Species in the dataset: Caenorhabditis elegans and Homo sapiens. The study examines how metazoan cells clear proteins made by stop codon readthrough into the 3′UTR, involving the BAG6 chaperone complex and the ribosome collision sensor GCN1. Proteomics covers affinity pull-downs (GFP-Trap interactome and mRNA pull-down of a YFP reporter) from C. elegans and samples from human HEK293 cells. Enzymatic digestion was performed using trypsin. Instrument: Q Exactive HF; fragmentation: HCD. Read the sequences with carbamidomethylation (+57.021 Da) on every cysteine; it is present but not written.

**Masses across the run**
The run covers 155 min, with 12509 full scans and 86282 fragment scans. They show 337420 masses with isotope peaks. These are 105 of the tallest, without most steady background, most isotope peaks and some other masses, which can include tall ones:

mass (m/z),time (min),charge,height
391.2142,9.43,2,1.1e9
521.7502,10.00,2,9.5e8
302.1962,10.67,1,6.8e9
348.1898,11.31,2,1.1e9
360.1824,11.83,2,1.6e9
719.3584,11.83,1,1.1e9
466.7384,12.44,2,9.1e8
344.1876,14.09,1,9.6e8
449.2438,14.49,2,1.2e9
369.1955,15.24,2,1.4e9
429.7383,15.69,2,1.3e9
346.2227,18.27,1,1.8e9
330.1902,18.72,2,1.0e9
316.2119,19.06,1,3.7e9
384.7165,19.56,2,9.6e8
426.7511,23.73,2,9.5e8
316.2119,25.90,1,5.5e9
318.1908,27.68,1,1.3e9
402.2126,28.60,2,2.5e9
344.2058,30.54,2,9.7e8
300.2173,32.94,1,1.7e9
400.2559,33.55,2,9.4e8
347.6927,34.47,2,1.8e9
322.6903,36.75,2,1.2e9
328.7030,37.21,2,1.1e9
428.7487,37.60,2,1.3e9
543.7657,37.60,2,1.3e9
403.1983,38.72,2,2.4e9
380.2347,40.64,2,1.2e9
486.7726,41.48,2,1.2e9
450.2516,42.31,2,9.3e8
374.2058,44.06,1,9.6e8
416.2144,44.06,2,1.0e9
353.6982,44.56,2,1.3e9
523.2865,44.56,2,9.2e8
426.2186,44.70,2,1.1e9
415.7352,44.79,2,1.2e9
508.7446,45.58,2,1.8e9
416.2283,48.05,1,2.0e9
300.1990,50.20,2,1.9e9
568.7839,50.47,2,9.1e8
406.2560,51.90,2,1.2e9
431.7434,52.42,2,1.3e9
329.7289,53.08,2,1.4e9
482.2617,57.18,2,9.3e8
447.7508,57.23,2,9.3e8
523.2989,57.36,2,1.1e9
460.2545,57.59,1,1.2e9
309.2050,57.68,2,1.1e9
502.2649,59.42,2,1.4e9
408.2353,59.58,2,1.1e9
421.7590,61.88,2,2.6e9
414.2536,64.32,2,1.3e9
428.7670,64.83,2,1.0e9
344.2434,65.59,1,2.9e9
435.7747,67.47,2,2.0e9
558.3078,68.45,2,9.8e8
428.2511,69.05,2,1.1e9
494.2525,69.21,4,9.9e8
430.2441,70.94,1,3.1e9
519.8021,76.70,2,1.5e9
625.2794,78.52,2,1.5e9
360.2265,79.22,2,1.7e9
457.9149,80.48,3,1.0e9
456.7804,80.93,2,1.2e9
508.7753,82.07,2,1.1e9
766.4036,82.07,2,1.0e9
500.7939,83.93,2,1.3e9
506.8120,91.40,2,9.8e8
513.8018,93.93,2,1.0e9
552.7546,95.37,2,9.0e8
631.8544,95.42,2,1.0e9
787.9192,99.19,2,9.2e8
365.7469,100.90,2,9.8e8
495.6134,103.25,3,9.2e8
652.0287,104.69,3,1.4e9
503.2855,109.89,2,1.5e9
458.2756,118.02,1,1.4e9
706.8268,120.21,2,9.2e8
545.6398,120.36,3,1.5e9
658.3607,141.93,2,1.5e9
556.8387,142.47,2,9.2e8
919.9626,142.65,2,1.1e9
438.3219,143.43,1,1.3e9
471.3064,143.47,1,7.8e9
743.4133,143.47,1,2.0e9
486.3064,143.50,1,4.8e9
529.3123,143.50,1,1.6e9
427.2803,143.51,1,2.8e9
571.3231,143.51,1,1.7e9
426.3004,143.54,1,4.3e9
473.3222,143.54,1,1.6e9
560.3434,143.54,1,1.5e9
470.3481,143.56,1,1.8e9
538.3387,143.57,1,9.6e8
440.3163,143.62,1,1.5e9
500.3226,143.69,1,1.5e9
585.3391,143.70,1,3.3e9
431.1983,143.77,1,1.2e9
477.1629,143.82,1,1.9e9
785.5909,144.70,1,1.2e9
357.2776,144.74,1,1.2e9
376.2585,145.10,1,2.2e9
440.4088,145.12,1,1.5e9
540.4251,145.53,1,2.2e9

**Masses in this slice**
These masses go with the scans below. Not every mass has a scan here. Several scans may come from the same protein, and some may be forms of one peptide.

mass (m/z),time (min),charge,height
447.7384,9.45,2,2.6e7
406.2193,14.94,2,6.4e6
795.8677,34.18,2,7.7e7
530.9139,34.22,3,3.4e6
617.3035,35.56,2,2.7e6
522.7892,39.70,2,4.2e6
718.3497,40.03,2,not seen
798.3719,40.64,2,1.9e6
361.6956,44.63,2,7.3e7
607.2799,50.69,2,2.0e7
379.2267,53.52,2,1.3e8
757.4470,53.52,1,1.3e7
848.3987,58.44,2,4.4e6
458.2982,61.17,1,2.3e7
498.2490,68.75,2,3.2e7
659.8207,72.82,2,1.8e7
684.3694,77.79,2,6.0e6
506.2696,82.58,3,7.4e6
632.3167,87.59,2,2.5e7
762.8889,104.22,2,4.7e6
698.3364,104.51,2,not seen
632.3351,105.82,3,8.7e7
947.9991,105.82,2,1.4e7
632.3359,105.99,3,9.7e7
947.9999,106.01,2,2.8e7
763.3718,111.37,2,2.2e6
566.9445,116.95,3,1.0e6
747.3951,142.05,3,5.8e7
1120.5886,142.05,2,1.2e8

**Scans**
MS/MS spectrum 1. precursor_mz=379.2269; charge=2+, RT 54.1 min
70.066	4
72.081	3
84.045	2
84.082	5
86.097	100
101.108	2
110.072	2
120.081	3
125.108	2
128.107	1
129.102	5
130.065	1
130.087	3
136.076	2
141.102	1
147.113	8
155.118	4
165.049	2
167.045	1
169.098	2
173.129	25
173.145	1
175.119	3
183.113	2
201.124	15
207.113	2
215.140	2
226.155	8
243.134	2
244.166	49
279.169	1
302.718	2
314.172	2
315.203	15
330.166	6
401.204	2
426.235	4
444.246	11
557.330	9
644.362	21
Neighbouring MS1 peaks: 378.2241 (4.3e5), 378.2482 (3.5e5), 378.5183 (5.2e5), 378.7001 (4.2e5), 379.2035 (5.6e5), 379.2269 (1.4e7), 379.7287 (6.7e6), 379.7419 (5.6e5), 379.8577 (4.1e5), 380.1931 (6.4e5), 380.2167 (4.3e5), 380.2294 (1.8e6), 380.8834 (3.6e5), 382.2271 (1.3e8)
Candidate: LSIEAPK
Certainty: 0.98
What each peak is: [(147.11, "y1+"), (244.17, "y2+"), (315.20, "y3+"), (444.25, "y4+"), (557.33, "y5+"), (279.17, "y5++"), (644.36, "y6+"), (201.12, "b2+"), (129.10, "y1-H2O+"), (130.09, "y1-NH3+"), (226.16, "y2-H2O+"), (426.24, "y4-H2O+"), (314.17, "y6-NH3++"), (183.11, "b2-H2O+"), (173.13, "a2+"), (141.10, "internal AP-CO"), (169.10, "internal AP"), (215.14, "internal IE-CO"), (243.13, "internal IE"), (330.17, "internal SIE"), (401.20, "internal SIEA"), (70.07, "immonium P"), (84.05, "immonium E-H2O"), (84.08, "immonium K-NH3"), (86.10, "immonium L/I"), (101.11, "immonium K")]

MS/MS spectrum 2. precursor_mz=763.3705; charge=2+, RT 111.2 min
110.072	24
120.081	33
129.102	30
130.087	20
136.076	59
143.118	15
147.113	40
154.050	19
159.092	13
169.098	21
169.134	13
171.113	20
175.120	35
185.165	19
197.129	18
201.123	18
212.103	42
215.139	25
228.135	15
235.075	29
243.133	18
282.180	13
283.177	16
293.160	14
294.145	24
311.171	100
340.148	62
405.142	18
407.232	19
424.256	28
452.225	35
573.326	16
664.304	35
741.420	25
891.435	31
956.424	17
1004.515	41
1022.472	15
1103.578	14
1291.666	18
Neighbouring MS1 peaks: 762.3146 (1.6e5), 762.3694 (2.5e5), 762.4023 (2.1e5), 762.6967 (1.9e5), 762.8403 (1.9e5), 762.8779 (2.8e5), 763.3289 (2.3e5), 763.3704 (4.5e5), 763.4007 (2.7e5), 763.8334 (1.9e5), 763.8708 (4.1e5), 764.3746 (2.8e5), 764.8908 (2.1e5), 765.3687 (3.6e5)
Candidate: SM(ox)STVINLPDGGYR
Certainty: 0.99
What each peak is: [(175.12, "y1+"), (452.23, "y4+"), (664.30, "y6+"), (891.44, "y8+"), (1004.52, "y9+"), (1103.58, "y10+"), (1291.67, "y12+"), (235.08, "b2+"), (405.14, "b4-H2O+"), (136.08, "immonium Y")]

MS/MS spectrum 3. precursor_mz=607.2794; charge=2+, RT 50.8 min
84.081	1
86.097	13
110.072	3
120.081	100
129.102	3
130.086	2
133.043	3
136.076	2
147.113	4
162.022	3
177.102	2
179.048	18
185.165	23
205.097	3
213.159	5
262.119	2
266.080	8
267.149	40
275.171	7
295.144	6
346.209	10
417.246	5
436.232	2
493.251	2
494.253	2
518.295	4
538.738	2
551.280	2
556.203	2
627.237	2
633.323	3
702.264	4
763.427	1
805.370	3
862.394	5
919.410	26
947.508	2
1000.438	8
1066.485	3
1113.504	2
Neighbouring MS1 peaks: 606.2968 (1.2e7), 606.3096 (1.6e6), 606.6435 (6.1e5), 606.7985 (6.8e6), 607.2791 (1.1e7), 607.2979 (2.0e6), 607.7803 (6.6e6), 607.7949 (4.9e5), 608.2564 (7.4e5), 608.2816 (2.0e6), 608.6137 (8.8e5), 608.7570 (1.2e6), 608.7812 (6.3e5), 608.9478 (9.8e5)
Candidate: FFGGGDDTAAGAK
Certainty: 0.99
What each peak is: [(147.11, "y1+"), (275.17, "y3+"), (346.21, "y4+"), (417.25, "y5+"), (518.30, "y6+"), (633.32, "y7+"), (805.37, "y9+"), (862.39, "y10+"), (919.41, "y11+"), (1066.49, "y12+"), (295.14, "b2+"), (129.10, "y1-H2O+"), (130.09, "y1-NH3+"), (267.15, "a2+"), (177.10, "internal FG-CO"), (205.10, "internal FG"), (262.12, "internal FGG"), (84.08, "immonium K-NH3"), (120.08, "immonium F")]

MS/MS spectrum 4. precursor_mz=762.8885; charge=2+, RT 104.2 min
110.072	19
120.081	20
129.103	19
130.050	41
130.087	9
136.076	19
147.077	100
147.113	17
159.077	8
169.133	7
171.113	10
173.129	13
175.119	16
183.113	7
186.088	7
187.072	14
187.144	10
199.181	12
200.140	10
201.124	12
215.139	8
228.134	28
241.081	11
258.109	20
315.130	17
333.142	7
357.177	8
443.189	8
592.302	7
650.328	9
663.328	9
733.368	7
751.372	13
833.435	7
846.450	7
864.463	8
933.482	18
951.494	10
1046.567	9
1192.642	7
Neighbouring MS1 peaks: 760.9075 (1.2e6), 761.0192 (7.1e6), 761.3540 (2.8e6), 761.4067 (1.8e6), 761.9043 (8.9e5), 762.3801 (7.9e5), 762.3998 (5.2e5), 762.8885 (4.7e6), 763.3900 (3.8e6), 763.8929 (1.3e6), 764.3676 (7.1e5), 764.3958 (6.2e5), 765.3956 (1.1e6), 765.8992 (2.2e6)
Candidate: INLDGHTLSIQGEQ
Certainty: 0.99
What each peak is: [(147.08, "y1+"), (333.14, "y3+"), (228.13, "b2+"), (650.33, "b6+"), (751.37, "b7+"), (864.46, "b8+"), (951.49, "b9+"), (1192.64, "b11+"), (130.05, "y1-NH3+"), (258.11, "y2-H2O+"), (315.13, "y3-H2O+"), (443.19, "y4-H2O+"), (733.37, "b7-H2O+"), (846.45, "b8-H2O+"), (933.48, "b9-H2O+"), (1046.57, "b10-H2O+"), (200.14, "a2+"), (159.08, "internal GE-CO"), (173.13, "internal LS-CO"), (183.11, "internal LS-H2O"), (186.09, "internal QG"), (187.07, "internal GE"), (187.14, "internal TL-CO"), (201.12, "internal LS"), (215.14, "internal TL"), (110.07, "immonium H")]

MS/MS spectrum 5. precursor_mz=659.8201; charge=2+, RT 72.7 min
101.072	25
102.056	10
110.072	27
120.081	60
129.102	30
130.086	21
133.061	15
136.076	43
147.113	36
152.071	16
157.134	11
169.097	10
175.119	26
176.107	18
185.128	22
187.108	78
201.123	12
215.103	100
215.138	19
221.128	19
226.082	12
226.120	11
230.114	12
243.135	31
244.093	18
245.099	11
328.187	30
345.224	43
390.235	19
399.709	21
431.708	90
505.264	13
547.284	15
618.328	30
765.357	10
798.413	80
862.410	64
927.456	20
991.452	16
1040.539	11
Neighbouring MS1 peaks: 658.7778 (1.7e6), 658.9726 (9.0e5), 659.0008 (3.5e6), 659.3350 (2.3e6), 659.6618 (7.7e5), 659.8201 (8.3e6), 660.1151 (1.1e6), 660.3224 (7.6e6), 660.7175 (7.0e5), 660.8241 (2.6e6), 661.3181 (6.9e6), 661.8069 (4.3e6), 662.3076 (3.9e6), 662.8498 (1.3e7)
Candidate: DVIEPM(ox)ASDGLR
Certainty: 0.99
What each peak is: [(175.12, "y1+"), (345.22, "y3+"), (547.28, "y5+"), (765.36, "y7+"), (862.41, "y8+"), (431.71, "y8++"), (991.45, "y9+"), (215.10, "b2+"), (328.19, "b3+"), (798.41, "y8-CH4SO+"), (399.71, "y8-CH4SO++"), (927.46, "y9-CH4SO+"), (1040.54, "y10-CH4SO+"), (187.11, "a2+"), (215.14, "internal IE-CO"), (243.14, "internal IE"), (102.06, "immonium E")]

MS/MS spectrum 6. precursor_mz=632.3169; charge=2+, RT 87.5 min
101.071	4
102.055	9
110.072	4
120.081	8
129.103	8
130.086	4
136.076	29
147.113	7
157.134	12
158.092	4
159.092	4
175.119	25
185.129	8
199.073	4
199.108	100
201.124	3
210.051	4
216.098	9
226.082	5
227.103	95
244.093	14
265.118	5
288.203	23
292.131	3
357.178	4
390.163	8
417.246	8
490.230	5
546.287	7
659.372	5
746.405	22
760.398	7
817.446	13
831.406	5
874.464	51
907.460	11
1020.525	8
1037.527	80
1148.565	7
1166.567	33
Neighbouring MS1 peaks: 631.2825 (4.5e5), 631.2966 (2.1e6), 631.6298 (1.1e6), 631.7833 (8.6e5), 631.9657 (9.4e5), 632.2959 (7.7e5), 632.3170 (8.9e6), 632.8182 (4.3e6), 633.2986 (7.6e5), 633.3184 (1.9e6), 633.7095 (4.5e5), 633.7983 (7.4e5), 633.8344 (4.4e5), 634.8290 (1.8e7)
Candidate: PEYGASLEELR
Certainty: 0.99
What each peak is: [(175.12, "y1+"), (288.20, "y2+"), (417.25, "y3+"), (546.29, "y4+"), (659.37, "y5+"), (746.41, "y6+"), (817.45, "y7+"), (874.46, "y8+"), (1037.53, "y9+"), (1166.57, "y10+"), (227.10, "b2+"), (390.16, "b3+"), (158.09, "y1-NH3+"), (1148.57, "y10-H2O+"), (199.11, "a2+"), (201.12, "internal SL"), (216.10, "internal GAS"), (292.13, "internal YGA"), (102.06, "immonium E"), (136.08, "immonium Y")]

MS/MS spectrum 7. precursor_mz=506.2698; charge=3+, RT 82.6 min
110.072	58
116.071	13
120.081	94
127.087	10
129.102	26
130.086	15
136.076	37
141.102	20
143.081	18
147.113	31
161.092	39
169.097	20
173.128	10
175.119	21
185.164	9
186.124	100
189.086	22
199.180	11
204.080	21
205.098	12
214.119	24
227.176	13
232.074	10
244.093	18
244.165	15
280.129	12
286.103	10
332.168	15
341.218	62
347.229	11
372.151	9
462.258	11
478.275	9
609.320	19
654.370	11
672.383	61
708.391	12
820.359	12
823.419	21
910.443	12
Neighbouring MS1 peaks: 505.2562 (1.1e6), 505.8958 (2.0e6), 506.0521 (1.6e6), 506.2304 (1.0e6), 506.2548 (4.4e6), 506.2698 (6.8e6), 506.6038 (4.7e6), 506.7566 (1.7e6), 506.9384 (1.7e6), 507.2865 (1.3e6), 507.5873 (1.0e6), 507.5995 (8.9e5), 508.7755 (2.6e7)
Candidate: NVFGANEIPPHPPK
Certainty: 0.90
What each peak is: [(147.11, "y1+"), (244.17, "y2+"), (341.22, "y3+"), (478.28, "y4+"), (672.38, "y6+"), (214.12, "b2+"), (129.10, "y1-H2O+"), (130.09, "y1-NH3+"), (186.12, "a2+"), (205.10, "internal FG"), (244.09, "internal NE"), (372.15, "internal GANE"), (110.07, "immonium H"), (120.08, "immonium F")]

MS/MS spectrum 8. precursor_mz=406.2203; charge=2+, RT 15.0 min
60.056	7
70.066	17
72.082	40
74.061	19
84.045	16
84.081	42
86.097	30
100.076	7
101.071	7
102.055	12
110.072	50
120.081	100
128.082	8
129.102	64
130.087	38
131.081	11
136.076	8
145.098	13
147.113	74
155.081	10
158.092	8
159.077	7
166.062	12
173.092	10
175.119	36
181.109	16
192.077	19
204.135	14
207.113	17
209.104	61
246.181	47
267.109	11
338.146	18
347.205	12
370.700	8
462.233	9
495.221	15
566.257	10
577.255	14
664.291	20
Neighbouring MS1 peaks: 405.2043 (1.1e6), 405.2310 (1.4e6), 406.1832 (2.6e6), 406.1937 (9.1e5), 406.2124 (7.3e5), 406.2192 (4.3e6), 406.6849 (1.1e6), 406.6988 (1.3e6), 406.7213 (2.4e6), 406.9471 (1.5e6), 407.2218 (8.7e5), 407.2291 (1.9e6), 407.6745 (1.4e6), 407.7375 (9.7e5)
Candidate: AHELDVK
Certainty: 0.95
What each peak is: [(147.11, "y1+"), (246.18, "y2+"), (370.70, "y6++"), (209.10, "b2+"), (338.15, "b3+"), (566.26, "b5+"), (129.10, "y1-H2O+"), (130.09, "y1-NH3+"), (181.11, "a2+"), (267.11, "internal HE"), (495.22, "internal HELD"), (72.08, "immonium V"), (84.05, "immonium E-H2O"), (84.08, "immonium K-NH3"), (86.10, "immonium L/I"), (102.06, "immonium E"), (110.07, "immonium H")]

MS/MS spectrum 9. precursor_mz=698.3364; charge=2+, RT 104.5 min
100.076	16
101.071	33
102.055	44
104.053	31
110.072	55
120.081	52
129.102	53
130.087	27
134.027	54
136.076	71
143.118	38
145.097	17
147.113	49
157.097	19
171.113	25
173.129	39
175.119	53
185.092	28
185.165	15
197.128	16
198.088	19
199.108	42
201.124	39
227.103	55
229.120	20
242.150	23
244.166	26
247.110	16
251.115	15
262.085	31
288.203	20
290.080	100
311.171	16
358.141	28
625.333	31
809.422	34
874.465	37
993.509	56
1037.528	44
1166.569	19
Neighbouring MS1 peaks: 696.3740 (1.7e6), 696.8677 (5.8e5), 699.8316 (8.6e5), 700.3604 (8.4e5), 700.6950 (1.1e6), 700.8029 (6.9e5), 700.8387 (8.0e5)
Candidate: MPEYGASLEELR as its M+1 isotope
Certainty: 0.85
What each peak is: [(175.12, "y1+"), (288.20, "y2+"), (874.47, "y8+"), (1037.53, "y9+"), (1166.57, "y10+"), (358.14, "b3+"), (102.06, "immonium E"), (104.05, "immonium M"), (136.08, "immonium Y")]

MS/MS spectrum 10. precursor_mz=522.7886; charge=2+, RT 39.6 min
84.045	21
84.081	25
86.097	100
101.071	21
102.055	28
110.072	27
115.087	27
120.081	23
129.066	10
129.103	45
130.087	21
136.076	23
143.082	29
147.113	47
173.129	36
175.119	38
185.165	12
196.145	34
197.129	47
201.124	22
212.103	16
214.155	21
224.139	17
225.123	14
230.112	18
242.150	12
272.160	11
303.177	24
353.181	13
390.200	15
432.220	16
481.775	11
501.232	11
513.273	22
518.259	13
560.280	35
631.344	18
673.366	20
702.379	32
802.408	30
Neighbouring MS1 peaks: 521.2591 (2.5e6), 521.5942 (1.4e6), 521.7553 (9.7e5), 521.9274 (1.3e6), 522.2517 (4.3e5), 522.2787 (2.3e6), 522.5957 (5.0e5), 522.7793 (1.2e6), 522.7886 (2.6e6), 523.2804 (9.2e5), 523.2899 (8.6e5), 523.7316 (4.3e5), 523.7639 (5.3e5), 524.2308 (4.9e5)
Candidate: AASLAIQNEK
Certainty: 0.99
What each peak is: [(147.11, "y1+"), (390.20, "y3+"), (518.26, "y4+"), (631.34, "y5+"), (702.38, "y6+"), (143.08, "b2+"), (230.11, "b3+"), (129.10, "y1-H2O+"), (130.09, "y1-NH3+"), (501.23, "y4-NH3+"), (212.10, "b3-H2O+"), (115.09, "a2+"), (272.16, "internal ASL"), (84.05, "immonium E-H2O"), (84.08, "immonium K-NH3"), (86.10, "immonium L/I"), (101.07, "immonium Q"), (102.06, "immonium E")]

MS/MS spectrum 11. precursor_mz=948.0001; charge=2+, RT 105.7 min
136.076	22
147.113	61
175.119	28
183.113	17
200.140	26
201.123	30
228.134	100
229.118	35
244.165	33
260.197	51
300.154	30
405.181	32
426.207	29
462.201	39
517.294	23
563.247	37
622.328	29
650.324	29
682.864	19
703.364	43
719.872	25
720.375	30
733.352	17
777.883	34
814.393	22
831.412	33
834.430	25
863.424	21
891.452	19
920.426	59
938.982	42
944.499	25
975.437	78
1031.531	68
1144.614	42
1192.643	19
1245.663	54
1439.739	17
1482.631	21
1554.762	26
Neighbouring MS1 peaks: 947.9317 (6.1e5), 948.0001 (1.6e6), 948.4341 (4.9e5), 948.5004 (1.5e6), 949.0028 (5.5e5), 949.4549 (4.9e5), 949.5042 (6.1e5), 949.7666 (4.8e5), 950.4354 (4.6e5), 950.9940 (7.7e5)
Against scan 4, this peptide measures about 370.22 Da heavier. The peaks in common include scan 4's b2+, b6+ and b11+. Moved by the same mass: that scan's y1+ to 517.29 (y4+ here), y3+ to 703.36 (y6+ here).
Candidate: INLDGHTLSIQGEQELK
Certainty: 0.99
What each peak is: [(147.11, "y1+"), (260.20, "y2+"), (517.29, "y4+"), (703.36, "y6+"), (831.41, "y7+"), (944.50, "y8+"), (1031.53, "y9+"), (1144.61, "y10+"), (1245.66, "y11+"), (1439.74, "y13+"), (720.38, "y13++"), (1554.76, "y14+"), (777.88, "y14++"), (834.43, "y15++"), (891.45, "y16++"), (228.13, "b2+"), (650.32, "b6+"), (1192.64, "b11+"), (814.39, "y7-NH3+"), (682.86, "y12-H2O++"), (733.35, "b7-H2O+"), (200.14, "a2+"), (622.33, "a6+"), (938.98, "precursor-H2O++"), (183.11, "internal LS-H2O"), (201.12, "internal LS"), (229.12, "internal LD")]

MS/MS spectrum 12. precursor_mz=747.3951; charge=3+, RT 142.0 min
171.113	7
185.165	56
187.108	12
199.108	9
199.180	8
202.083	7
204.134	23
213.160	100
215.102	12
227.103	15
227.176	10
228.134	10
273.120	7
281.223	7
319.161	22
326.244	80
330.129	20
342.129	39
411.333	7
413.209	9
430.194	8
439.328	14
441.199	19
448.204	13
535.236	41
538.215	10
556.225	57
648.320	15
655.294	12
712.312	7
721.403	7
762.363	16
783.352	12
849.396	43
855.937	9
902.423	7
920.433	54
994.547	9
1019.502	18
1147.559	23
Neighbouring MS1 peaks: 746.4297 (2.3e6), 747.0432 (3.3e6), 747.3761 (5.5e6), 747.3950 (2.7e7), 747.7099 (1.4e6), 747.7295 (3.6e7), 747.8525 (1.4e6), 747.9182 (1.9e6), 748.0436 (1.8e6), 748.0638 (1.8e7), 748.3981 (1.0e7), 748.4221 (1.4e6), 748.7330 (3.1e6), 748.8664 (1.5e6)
Candidate: VILLPEDVDVGAVASNLSEDGK
Certainty: 0.99
What each peak is: [(204.13, "y2+"), (319.16, "y3+"), (448.20, "y4+"), (535.24, "y5+"), (648.32, "y6+"), (762.36, "y7+"), (849.40, "y8+"), (920.43, "y9+"), (1019.50, "y10+"), (1147.56, "y12+"), (213.16, "b2+"), (326.24, "b3+"), (439.33, "b4+"), (994.55, "b9+"), (187.11, "y2-NH3+"), (430.19, "y4-H2O+"), (902.42, "y9-H2O+"), (185.17, "a2+"), (411.33, "a4+"), (171.11, "internal AV"), (199.11, "internal PE-CO"), (199.18, "internal IL-CO"), (202.08, "internal SN"), (215.10, "internal DV"), (227.10, "internal PE"), (227.18, "internal IL"), (228.13, "internal NL"), (273.12, "internal ASN"), (330.13, "internal DVD"), (342.13, "internal PED"), (441.20, "internal PEDV"), (556.23, "internal PEDVD"), (655.29, "internal PEDVDV")]

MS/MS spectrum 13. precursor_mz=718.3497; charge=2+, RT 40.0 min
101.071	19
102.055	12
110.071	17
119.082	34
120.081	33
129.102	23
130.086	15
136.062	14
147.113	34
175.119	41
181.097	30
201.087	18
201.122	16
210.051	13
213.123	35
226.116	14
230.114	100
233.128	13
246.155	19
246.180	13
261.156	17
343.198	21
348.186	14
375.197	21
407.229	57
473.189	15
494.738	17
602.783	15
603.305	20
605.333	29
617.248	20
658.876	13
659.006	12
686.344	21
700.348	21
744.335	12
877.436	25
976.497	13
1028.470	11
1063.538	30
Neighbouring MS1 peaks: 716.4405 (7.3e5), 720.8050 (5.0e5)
Candidate: M(ox)PQSVSGQPTPYK
Certainty: 0.99
What each peak is: [(147.11, "y1+"), (407.23, "y3+"), (605.33, "y5+"), (877.44, "y8+"), (976.50, "y9+"), (1063.54, "y10+"), (129.10, "y1-H2O+"), (130.09, "y1-NH3+"), (181.10, "b2-CH4SO+"), (686.34, "precursor-CH4SO++"), (101.07, "immonium Q")]

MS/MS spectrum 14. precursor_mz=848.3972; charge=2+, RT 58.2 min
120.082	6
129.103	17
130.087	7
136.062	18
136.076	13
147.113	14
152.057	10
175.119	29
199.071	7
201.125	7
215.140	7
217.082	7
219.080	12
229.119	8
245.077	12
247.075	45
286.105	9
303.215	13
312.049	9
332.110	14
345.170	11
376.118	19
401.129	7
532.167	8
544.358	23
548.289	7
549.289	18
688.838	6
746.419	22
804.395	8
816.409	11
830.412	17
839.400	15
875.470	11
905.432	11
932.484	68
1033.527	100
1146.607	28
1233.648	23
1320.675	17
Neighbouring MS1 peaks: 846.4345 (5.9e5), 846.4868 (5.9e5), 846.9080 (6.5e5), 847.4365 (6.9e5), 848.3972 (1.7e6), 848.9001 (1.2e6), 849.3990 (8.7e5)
Candidate: MDESSLTGESDQIRK
Certainty: 0.99
What each peak is: [(147.11, "y1+"), (303.22, "y2+"), (544.36, "y4+"), (746.42, "y6+"), (875.47, "y7+"), (932.48, "y8+"), (1033.53, "y9+"), (1146.61, "y10+"), (1233.65, "y11+"), (1320.68, "y12+"), (247.08, "b2+"), (376.12, "b3+"), (129.10, "y1-H2O+"), (130.09, "y1-NH3+"), (532.17, "b5-H2O+"), (219.08, "a2+"), (839.40, "precursor-H2O++"), (199.07, "internal ES-H2O"), (201.13, "internal SL"), (215.14, "internal LT"), (217.08, "internal ES"), (245.08, "internal DE"), (332.11, "internal DES")]

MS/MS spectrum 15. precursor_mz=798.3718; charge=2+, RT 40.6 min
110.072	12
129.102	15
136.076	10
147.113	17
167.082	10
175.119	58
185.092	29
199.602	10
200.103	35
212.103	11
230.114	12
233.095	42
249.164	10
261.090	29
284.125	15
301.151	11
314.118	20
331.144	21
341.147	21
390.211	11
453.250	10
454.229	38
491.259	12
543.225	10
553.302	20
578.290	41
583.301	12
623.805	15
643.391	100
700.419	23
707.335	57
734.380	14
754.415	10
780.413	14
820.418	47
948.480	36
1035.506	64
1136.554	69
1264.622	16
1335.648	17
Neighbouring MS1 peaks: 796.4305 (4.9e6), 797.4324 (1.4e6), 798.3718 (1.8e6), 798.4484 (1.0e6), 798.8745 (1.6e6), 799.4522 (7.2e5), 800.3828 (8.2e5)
Candidate: EMAQTSQIESTSQR
Certainty: 0.99
What each peak is: [(175.12, "y1+"), (390.21, "y3+"), (491.26, "y4+"), (578.29, "y5+"), (707.34, "y6+"), (820.42, "y7+"), (948.48, "y8+"), (1035.51, "y9+"), (1136.55, "y10+"), (1264.62, "y11+"), (1335.65, "y12+"), (261.09, "b2+"), (623.81, "y11-H2O++"), (314.12, "b3-H2O+"), (543.23, "b5-H2O+"), (233.10, "a2+"), (200.10, "internal AQ"), (212.10, "internal QT-H2O"), (230.11, "internal QT"), (301.15, "internal AQT"), (331.14, "internal MAQ")]

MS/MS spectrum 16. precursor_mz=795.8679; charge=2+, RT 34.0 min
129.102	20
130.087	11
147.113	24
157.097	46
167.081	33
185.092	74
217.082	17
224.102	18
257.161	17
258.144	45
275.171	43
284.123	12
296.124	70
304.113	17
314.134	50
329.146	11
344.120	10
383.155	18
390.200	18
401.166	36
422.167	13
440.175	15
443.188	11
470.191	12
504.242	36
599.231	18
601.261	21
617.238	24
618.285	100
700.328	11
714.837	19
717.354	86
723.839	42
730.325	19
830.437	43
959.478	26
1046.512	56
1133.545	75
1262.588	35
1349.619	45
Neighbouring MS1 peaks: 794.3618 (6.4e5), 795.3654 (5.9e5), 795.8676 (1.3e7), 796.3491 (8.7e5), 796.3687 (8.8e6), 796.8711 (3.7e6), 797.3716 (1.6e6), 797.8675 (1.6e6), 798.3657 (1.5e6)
Candidate: GSPSESSEIVNNDQK
Certainty: 0.99
What each peak is: [(147.11, "y1+"), (275.17, "y2+"), (390.20, "y3+"), (504.24, "y4+"), (618.29, "y5+"), (717.35, "y6+"), (830.44, "y7+"), (959.48, "y8+"), (1046.51, "y9+"), (1133.55, "y10+"), (1262.59, "y11+"), (1349.62, "y12+"), (723.84, "y13++"), (329.15, "b4+"), (129.10, "y1-H2O+"), (130.09, "y1-NH3+"), (257.16, "y2-H2O+"), (258.14, "y2-NH3+"), (601.26, "y5-NH3+"), (700.33, "y6-NH3+"), (714.84, "y13-H2O++"), (224.10, "b3-H2O+"), (440.18, "b5-H2O+"), (157.10, "internal SP-CO"), (167.08, "internal SP-H2O"), (185.09, "internal SP"), (217.08, "internal SE"), (296.12, "internal PSE-H2O"), (304.11, "internal SES"), (314.13, "internal PSE"), (344.12, "internal NND"), (401.17, "internal SPSE"), (443.19, "internal VNND"), (617.24, "internal PSESSE")]

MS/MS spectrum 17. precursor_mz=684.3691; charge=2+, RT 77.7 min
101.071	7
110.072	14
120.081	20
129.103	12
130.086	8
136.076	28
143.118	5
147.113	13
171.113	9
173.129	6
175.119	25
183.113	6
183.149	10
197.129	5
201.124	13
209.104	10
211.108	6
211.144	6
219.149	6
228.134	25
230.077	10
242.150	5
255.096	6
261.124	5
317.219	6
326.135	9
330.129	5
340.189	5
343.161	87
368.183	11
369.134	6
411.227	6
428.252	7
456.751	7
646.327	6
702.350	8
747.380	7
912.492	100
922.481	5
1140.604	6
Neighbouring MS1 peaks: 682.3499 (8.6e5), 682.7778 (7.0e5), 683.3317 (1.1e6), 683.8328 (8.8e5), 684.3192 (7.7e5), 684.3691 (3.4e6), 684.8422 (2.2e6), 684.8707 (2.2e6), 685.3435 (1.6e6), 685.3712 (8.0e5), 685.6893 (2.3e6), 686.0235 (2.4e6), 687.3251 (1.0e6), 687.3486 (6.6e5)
Candidate: LNDIPIQQAAER
Certainty: 0.99
What each peak is: [(175.12, "y1+"), (702.35, "y6+"), (912.49, "y8+"), (456.75, "y8++"), (1140.60, "y10+"), (228.13, "b2+"), (343.16, "b3+"), (211.11, "b2-NH3+"), (326.14, "b3-NH3+"), (183.15, "internal IP-CO"), (211.14, "internal IP"), (230.08, "internal ND"), (242.15, "internal IQ"), (101.07, "immonium Q")]

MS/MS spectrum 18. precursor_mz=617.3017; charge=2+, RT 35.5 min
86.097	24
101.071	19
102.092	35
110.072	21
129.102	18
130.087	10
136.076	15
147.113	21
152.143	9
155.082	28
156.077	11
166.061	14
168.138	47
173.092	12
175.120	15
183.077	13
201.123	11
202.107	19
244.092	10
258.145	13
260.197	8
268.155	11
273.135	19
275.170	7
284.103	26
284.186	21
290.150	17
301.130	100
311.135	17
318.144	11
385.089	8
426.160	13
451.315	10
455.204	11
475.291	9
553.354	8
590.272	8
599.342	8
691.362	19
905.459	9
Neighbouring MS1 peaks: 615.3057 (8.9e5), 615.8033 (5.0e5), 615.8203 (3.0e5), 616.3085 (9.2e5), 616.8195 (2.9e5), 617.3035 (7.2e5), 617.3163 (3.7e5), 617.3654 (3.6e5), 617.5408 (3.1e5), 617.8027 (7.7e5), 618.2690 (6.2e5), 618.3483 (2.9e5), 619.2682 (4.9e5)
Candidate: EAQDVSESLQK
Certainty: 0.99
What each peak is: [(147.11, "y1+"), (275.17, "y2+"), (475.29, "y4+"), (691.36, "y6+"), (905.46, "y8+"), (129.10, "y1-H2O+"), (130.09, "y1-NH3+"), (258.15, "y2-NH3+"), (183.08, "b2-H2O+"), (311.14, "b3-H2O+"), (426.16, "b4-H2O+"), (173.09, "a2+"), (86.10, "immonium L/I"), (101.07, "immonium Q")]

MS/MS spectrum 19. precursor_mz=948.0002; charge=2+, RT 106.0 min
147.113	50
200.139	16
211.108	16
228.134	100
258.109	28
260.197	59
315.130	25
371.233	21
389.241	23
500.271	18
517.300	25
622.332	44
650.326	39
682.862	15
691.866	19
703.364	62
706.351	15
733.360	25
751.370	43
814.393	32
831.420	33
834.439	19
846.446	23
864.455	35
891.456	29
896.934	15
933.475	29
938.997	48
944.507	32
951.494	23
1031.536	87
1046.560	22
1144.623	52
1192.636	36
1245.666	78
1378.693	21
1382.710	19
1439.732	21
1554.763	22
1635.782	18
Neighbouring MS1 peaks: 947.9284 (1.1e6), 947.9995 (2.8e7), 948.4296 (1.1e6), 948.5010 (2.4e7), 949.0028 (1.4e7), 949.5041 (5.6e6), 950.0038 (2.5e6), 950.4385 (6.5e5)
The same precursor as scan 11 and at about the same time. The peaks in common include that scan's y8+, y9+, y10+, y11+, y13+, y14+, y15++ and y16++.
Candidate: INLDGHTLSIQGEQELK
Certainty: 0.99
What each peak is: [(147.11, "y1+"), (260.20, "y2+"), (389.24, "y3+"), (517.30, "y4+"), (703.36, "y6+"), (831.42, "y7+"), (944.51, "y8+"), (1031.54, "y9+"), (1144.62, "y10+"), (1245.67, "y11+"), (1382.71, "y12+"), (691.87, "y12++"), (1439.73, "y13+"), (1554.76, "y14+"), (834.44, "y15++"), (891.46, "y16++"), (228.13, "b2+"), (650.33, "b6+"), (751.37, "b7+"), (864.46, "b8+"), (951.49, "b9+"), (1192.64, "b11+"), (1378.69, "b13+"), (1635.78, "b15+"), (371.23, "y3-H2O+"), (500.27, "y4-NH3+"), (814.39, "y7-NH3+"), (682.86, "y12-H2O++"), (211.11, "b2-NH3+"), (733.36, "b7-H2O+"), (846.45, "b8-H2O+"), (933.48, "b9-H2O+"), (1046.56, "b10-H2O+"), (200.14, "a2+"), (622.33, "a6+"), (939.00, "precursor-H2O++"), (258.11, "internal EQ"), (315.13, "internal QGE")]

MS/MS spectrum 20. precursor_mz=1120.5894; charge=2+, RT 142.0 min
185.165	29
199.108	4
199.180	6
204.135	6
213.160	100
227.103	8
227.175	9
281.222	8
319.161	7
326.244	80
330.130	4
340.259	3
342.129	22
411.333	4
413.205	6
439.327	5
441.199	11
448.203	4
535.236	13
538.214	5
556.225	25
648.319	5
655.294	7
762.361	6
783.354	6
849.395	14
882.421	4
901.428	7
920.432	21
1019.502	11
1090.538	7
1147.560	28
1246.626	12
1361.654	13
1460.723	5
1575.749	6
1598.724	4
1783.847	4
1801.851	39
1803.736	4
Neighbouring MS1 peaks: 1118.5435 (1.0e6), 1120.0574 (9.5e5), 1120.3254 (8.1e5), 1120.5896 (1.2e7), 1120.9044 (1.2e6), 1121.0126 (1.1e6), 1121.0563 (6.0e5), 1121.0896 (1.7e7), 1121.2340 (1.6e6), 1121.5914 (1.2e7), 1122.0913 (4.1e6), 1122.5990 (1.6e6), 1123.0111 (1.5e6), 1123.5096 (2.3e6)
The same neutral mass as scan 12, at another charge and at about the same time. The peaks in common include scan 12's y4+, y5+, y6+, y7+, y8+, y9+, y10+ and y12+.
Candidate: VILLPEDVDVGAVASNLSEDGK
Certainty: 0.99
What each peak is: [(204.14, "y2+"), (319.16, "y3+"), (448.20, "y4+"), (535.24, "y5+"), (648.32, "y6+"), (762.36, "y7+"), (849.40, "y8+"), (920.43, "y9+"), (1019.50, "y10+"), (1090.54, "y11+"), (1147.56, "y12+"), (1246.63, "y13+"), (1361.65, "y14+"), (1460.72, "y15+"), (1575.75, "y16+"), (1801.85, "y18+"), (901.43, "y18++"), (213.16, "b2+"), (326.24, "b3+"), (439.33, "b4+"), (1783.85, "y18-H2O+"), (185.17, "a2+"), (411.33, "a4+"), (199.11, "internal PE-CO"), (199.18, "internal IL-CO"), (227.10, "internal PE"), (227.18, "internal IL"), (330.13, "internal DVD"), (340.26, "internal ILL"), (342.13, "internal PED"), (441.20, "internal PEDV"), (556.23, "internal PEDVD"), (655.29, "internal PEDVDV")]

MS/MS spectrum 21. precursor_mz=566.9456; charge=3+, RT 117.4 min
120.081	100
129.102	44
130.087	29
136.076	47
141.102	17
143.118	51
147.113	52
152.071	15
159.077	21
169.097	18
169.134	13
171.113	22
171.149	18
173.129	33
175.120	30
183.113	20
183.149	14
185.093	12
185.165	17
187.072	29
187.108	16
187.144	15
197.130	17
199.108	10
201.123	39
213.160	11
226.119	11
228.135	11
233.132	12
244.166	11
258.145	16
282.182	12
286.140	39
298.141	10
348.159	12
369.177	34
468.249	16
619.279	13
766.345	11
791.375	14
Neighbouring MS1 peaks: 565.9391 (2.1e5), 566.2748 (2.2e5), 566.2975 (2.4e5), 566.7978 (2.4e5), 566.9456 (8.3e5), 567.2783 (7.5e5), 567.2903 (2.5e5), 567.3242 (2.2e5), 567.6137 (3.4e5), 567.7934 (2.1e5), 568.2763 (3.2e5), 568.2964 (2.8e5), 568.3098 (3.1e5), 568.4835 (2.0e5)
Candidate: unassigned

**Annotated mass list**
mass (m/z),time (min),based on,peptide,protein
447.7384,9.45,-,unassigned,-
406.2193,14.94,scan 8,AHELDVK,ntl-2
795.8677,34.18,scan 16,GSPSESSEIVNNDQK,hsp-16.1
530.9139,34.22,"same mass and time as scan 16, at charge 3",GSPSESSEIVNNDQK,hsp-16.1
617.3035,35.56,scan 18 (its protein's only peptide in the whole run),EAQDVSESLQK,sbt-1 (rests on one peptide)
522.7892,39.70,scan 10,AASLAIQNEK,rfp-1
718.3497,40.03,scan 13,M(ox)PQSVSGQPTPYK,ntl-2
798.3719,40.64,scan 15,EMAQTSQIESTSQR,rfc-3
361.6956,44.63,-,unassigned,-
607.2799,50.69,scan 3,FFGGGDDTAAGAK,glrx-10
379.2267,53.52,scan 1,LSIEAPK,hsp-16.1 (or a close relative)
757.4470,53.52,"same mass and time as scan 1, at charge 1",LSIEAPK,hsp-16.1 (or a close relative)
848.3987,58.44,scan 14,MDESSLTGESDQIRK,mca-3
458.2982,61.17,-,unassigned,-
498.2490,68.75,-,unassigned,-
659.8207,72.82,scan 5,DVIEPM(ox)ASDGLR,mca-3
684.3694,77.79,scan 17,LNDIPIQQAAER,gpb-2
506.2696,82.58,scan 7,NVFGANEIPPHPPK,mca-3
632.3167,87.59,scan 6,PEYGASLEELR,mca-3
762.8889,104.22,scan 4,INLDGHTLSIQGEQ,hsp-16.1
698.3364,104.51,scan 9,MPEYGASLEELR as its M+1 isotope,mca-3
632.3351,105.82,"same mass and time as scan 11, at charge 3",INLDGHTLSIQGEQELK,hsp-16.1
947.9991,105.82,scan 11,INLDGHTLSIQGEQELK,hsp-16.1
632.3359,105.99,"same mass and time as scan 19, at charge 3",INLDGHTLSIQGEQELK,hsp-16.1
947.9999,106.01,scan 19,INLDGHTLSIQGEQELK,hsp-16.1
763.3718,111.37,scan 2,SM(ox)STVINLPDGGYR,mca-3
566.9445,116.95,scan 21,unassigned,-
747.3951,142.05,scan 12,VILLPEDVDVGAVASNLSEDGK,hsp-16.1 (or a close relative)
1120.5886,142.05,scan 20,VILLPEDVDVGAVASNLSEDGK,hsp-16.1 (or a close relative)

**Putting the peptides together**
- Scans 1, 4, 11, 12, 16, 19 and 20: 5 peptides of Heat shock protein Hsp-16.1/Hsp-16.11 (hsp-16.1, P34696). These scans cover residues 35-49, 66-82 and 95-123 of its 145 residues. 2 of the peptides could also come from a close relative.
- Scans 2, 5, 6, 7, 9 and 14: 6 peptides of Calcium-transporting ATPase (mca-3, O76832). These scans cover residues 1-12, 60-73, 208-222, 541-554 and 592-603 of its 1237 residues.
- Scans 8 and 13: 2 peptides of NOT2/NOT3/NOT5 C-terminal domain-containing protein (ntl-2, Q10923). These scans cover residues 239-245 and 356-368 of its 444 residues.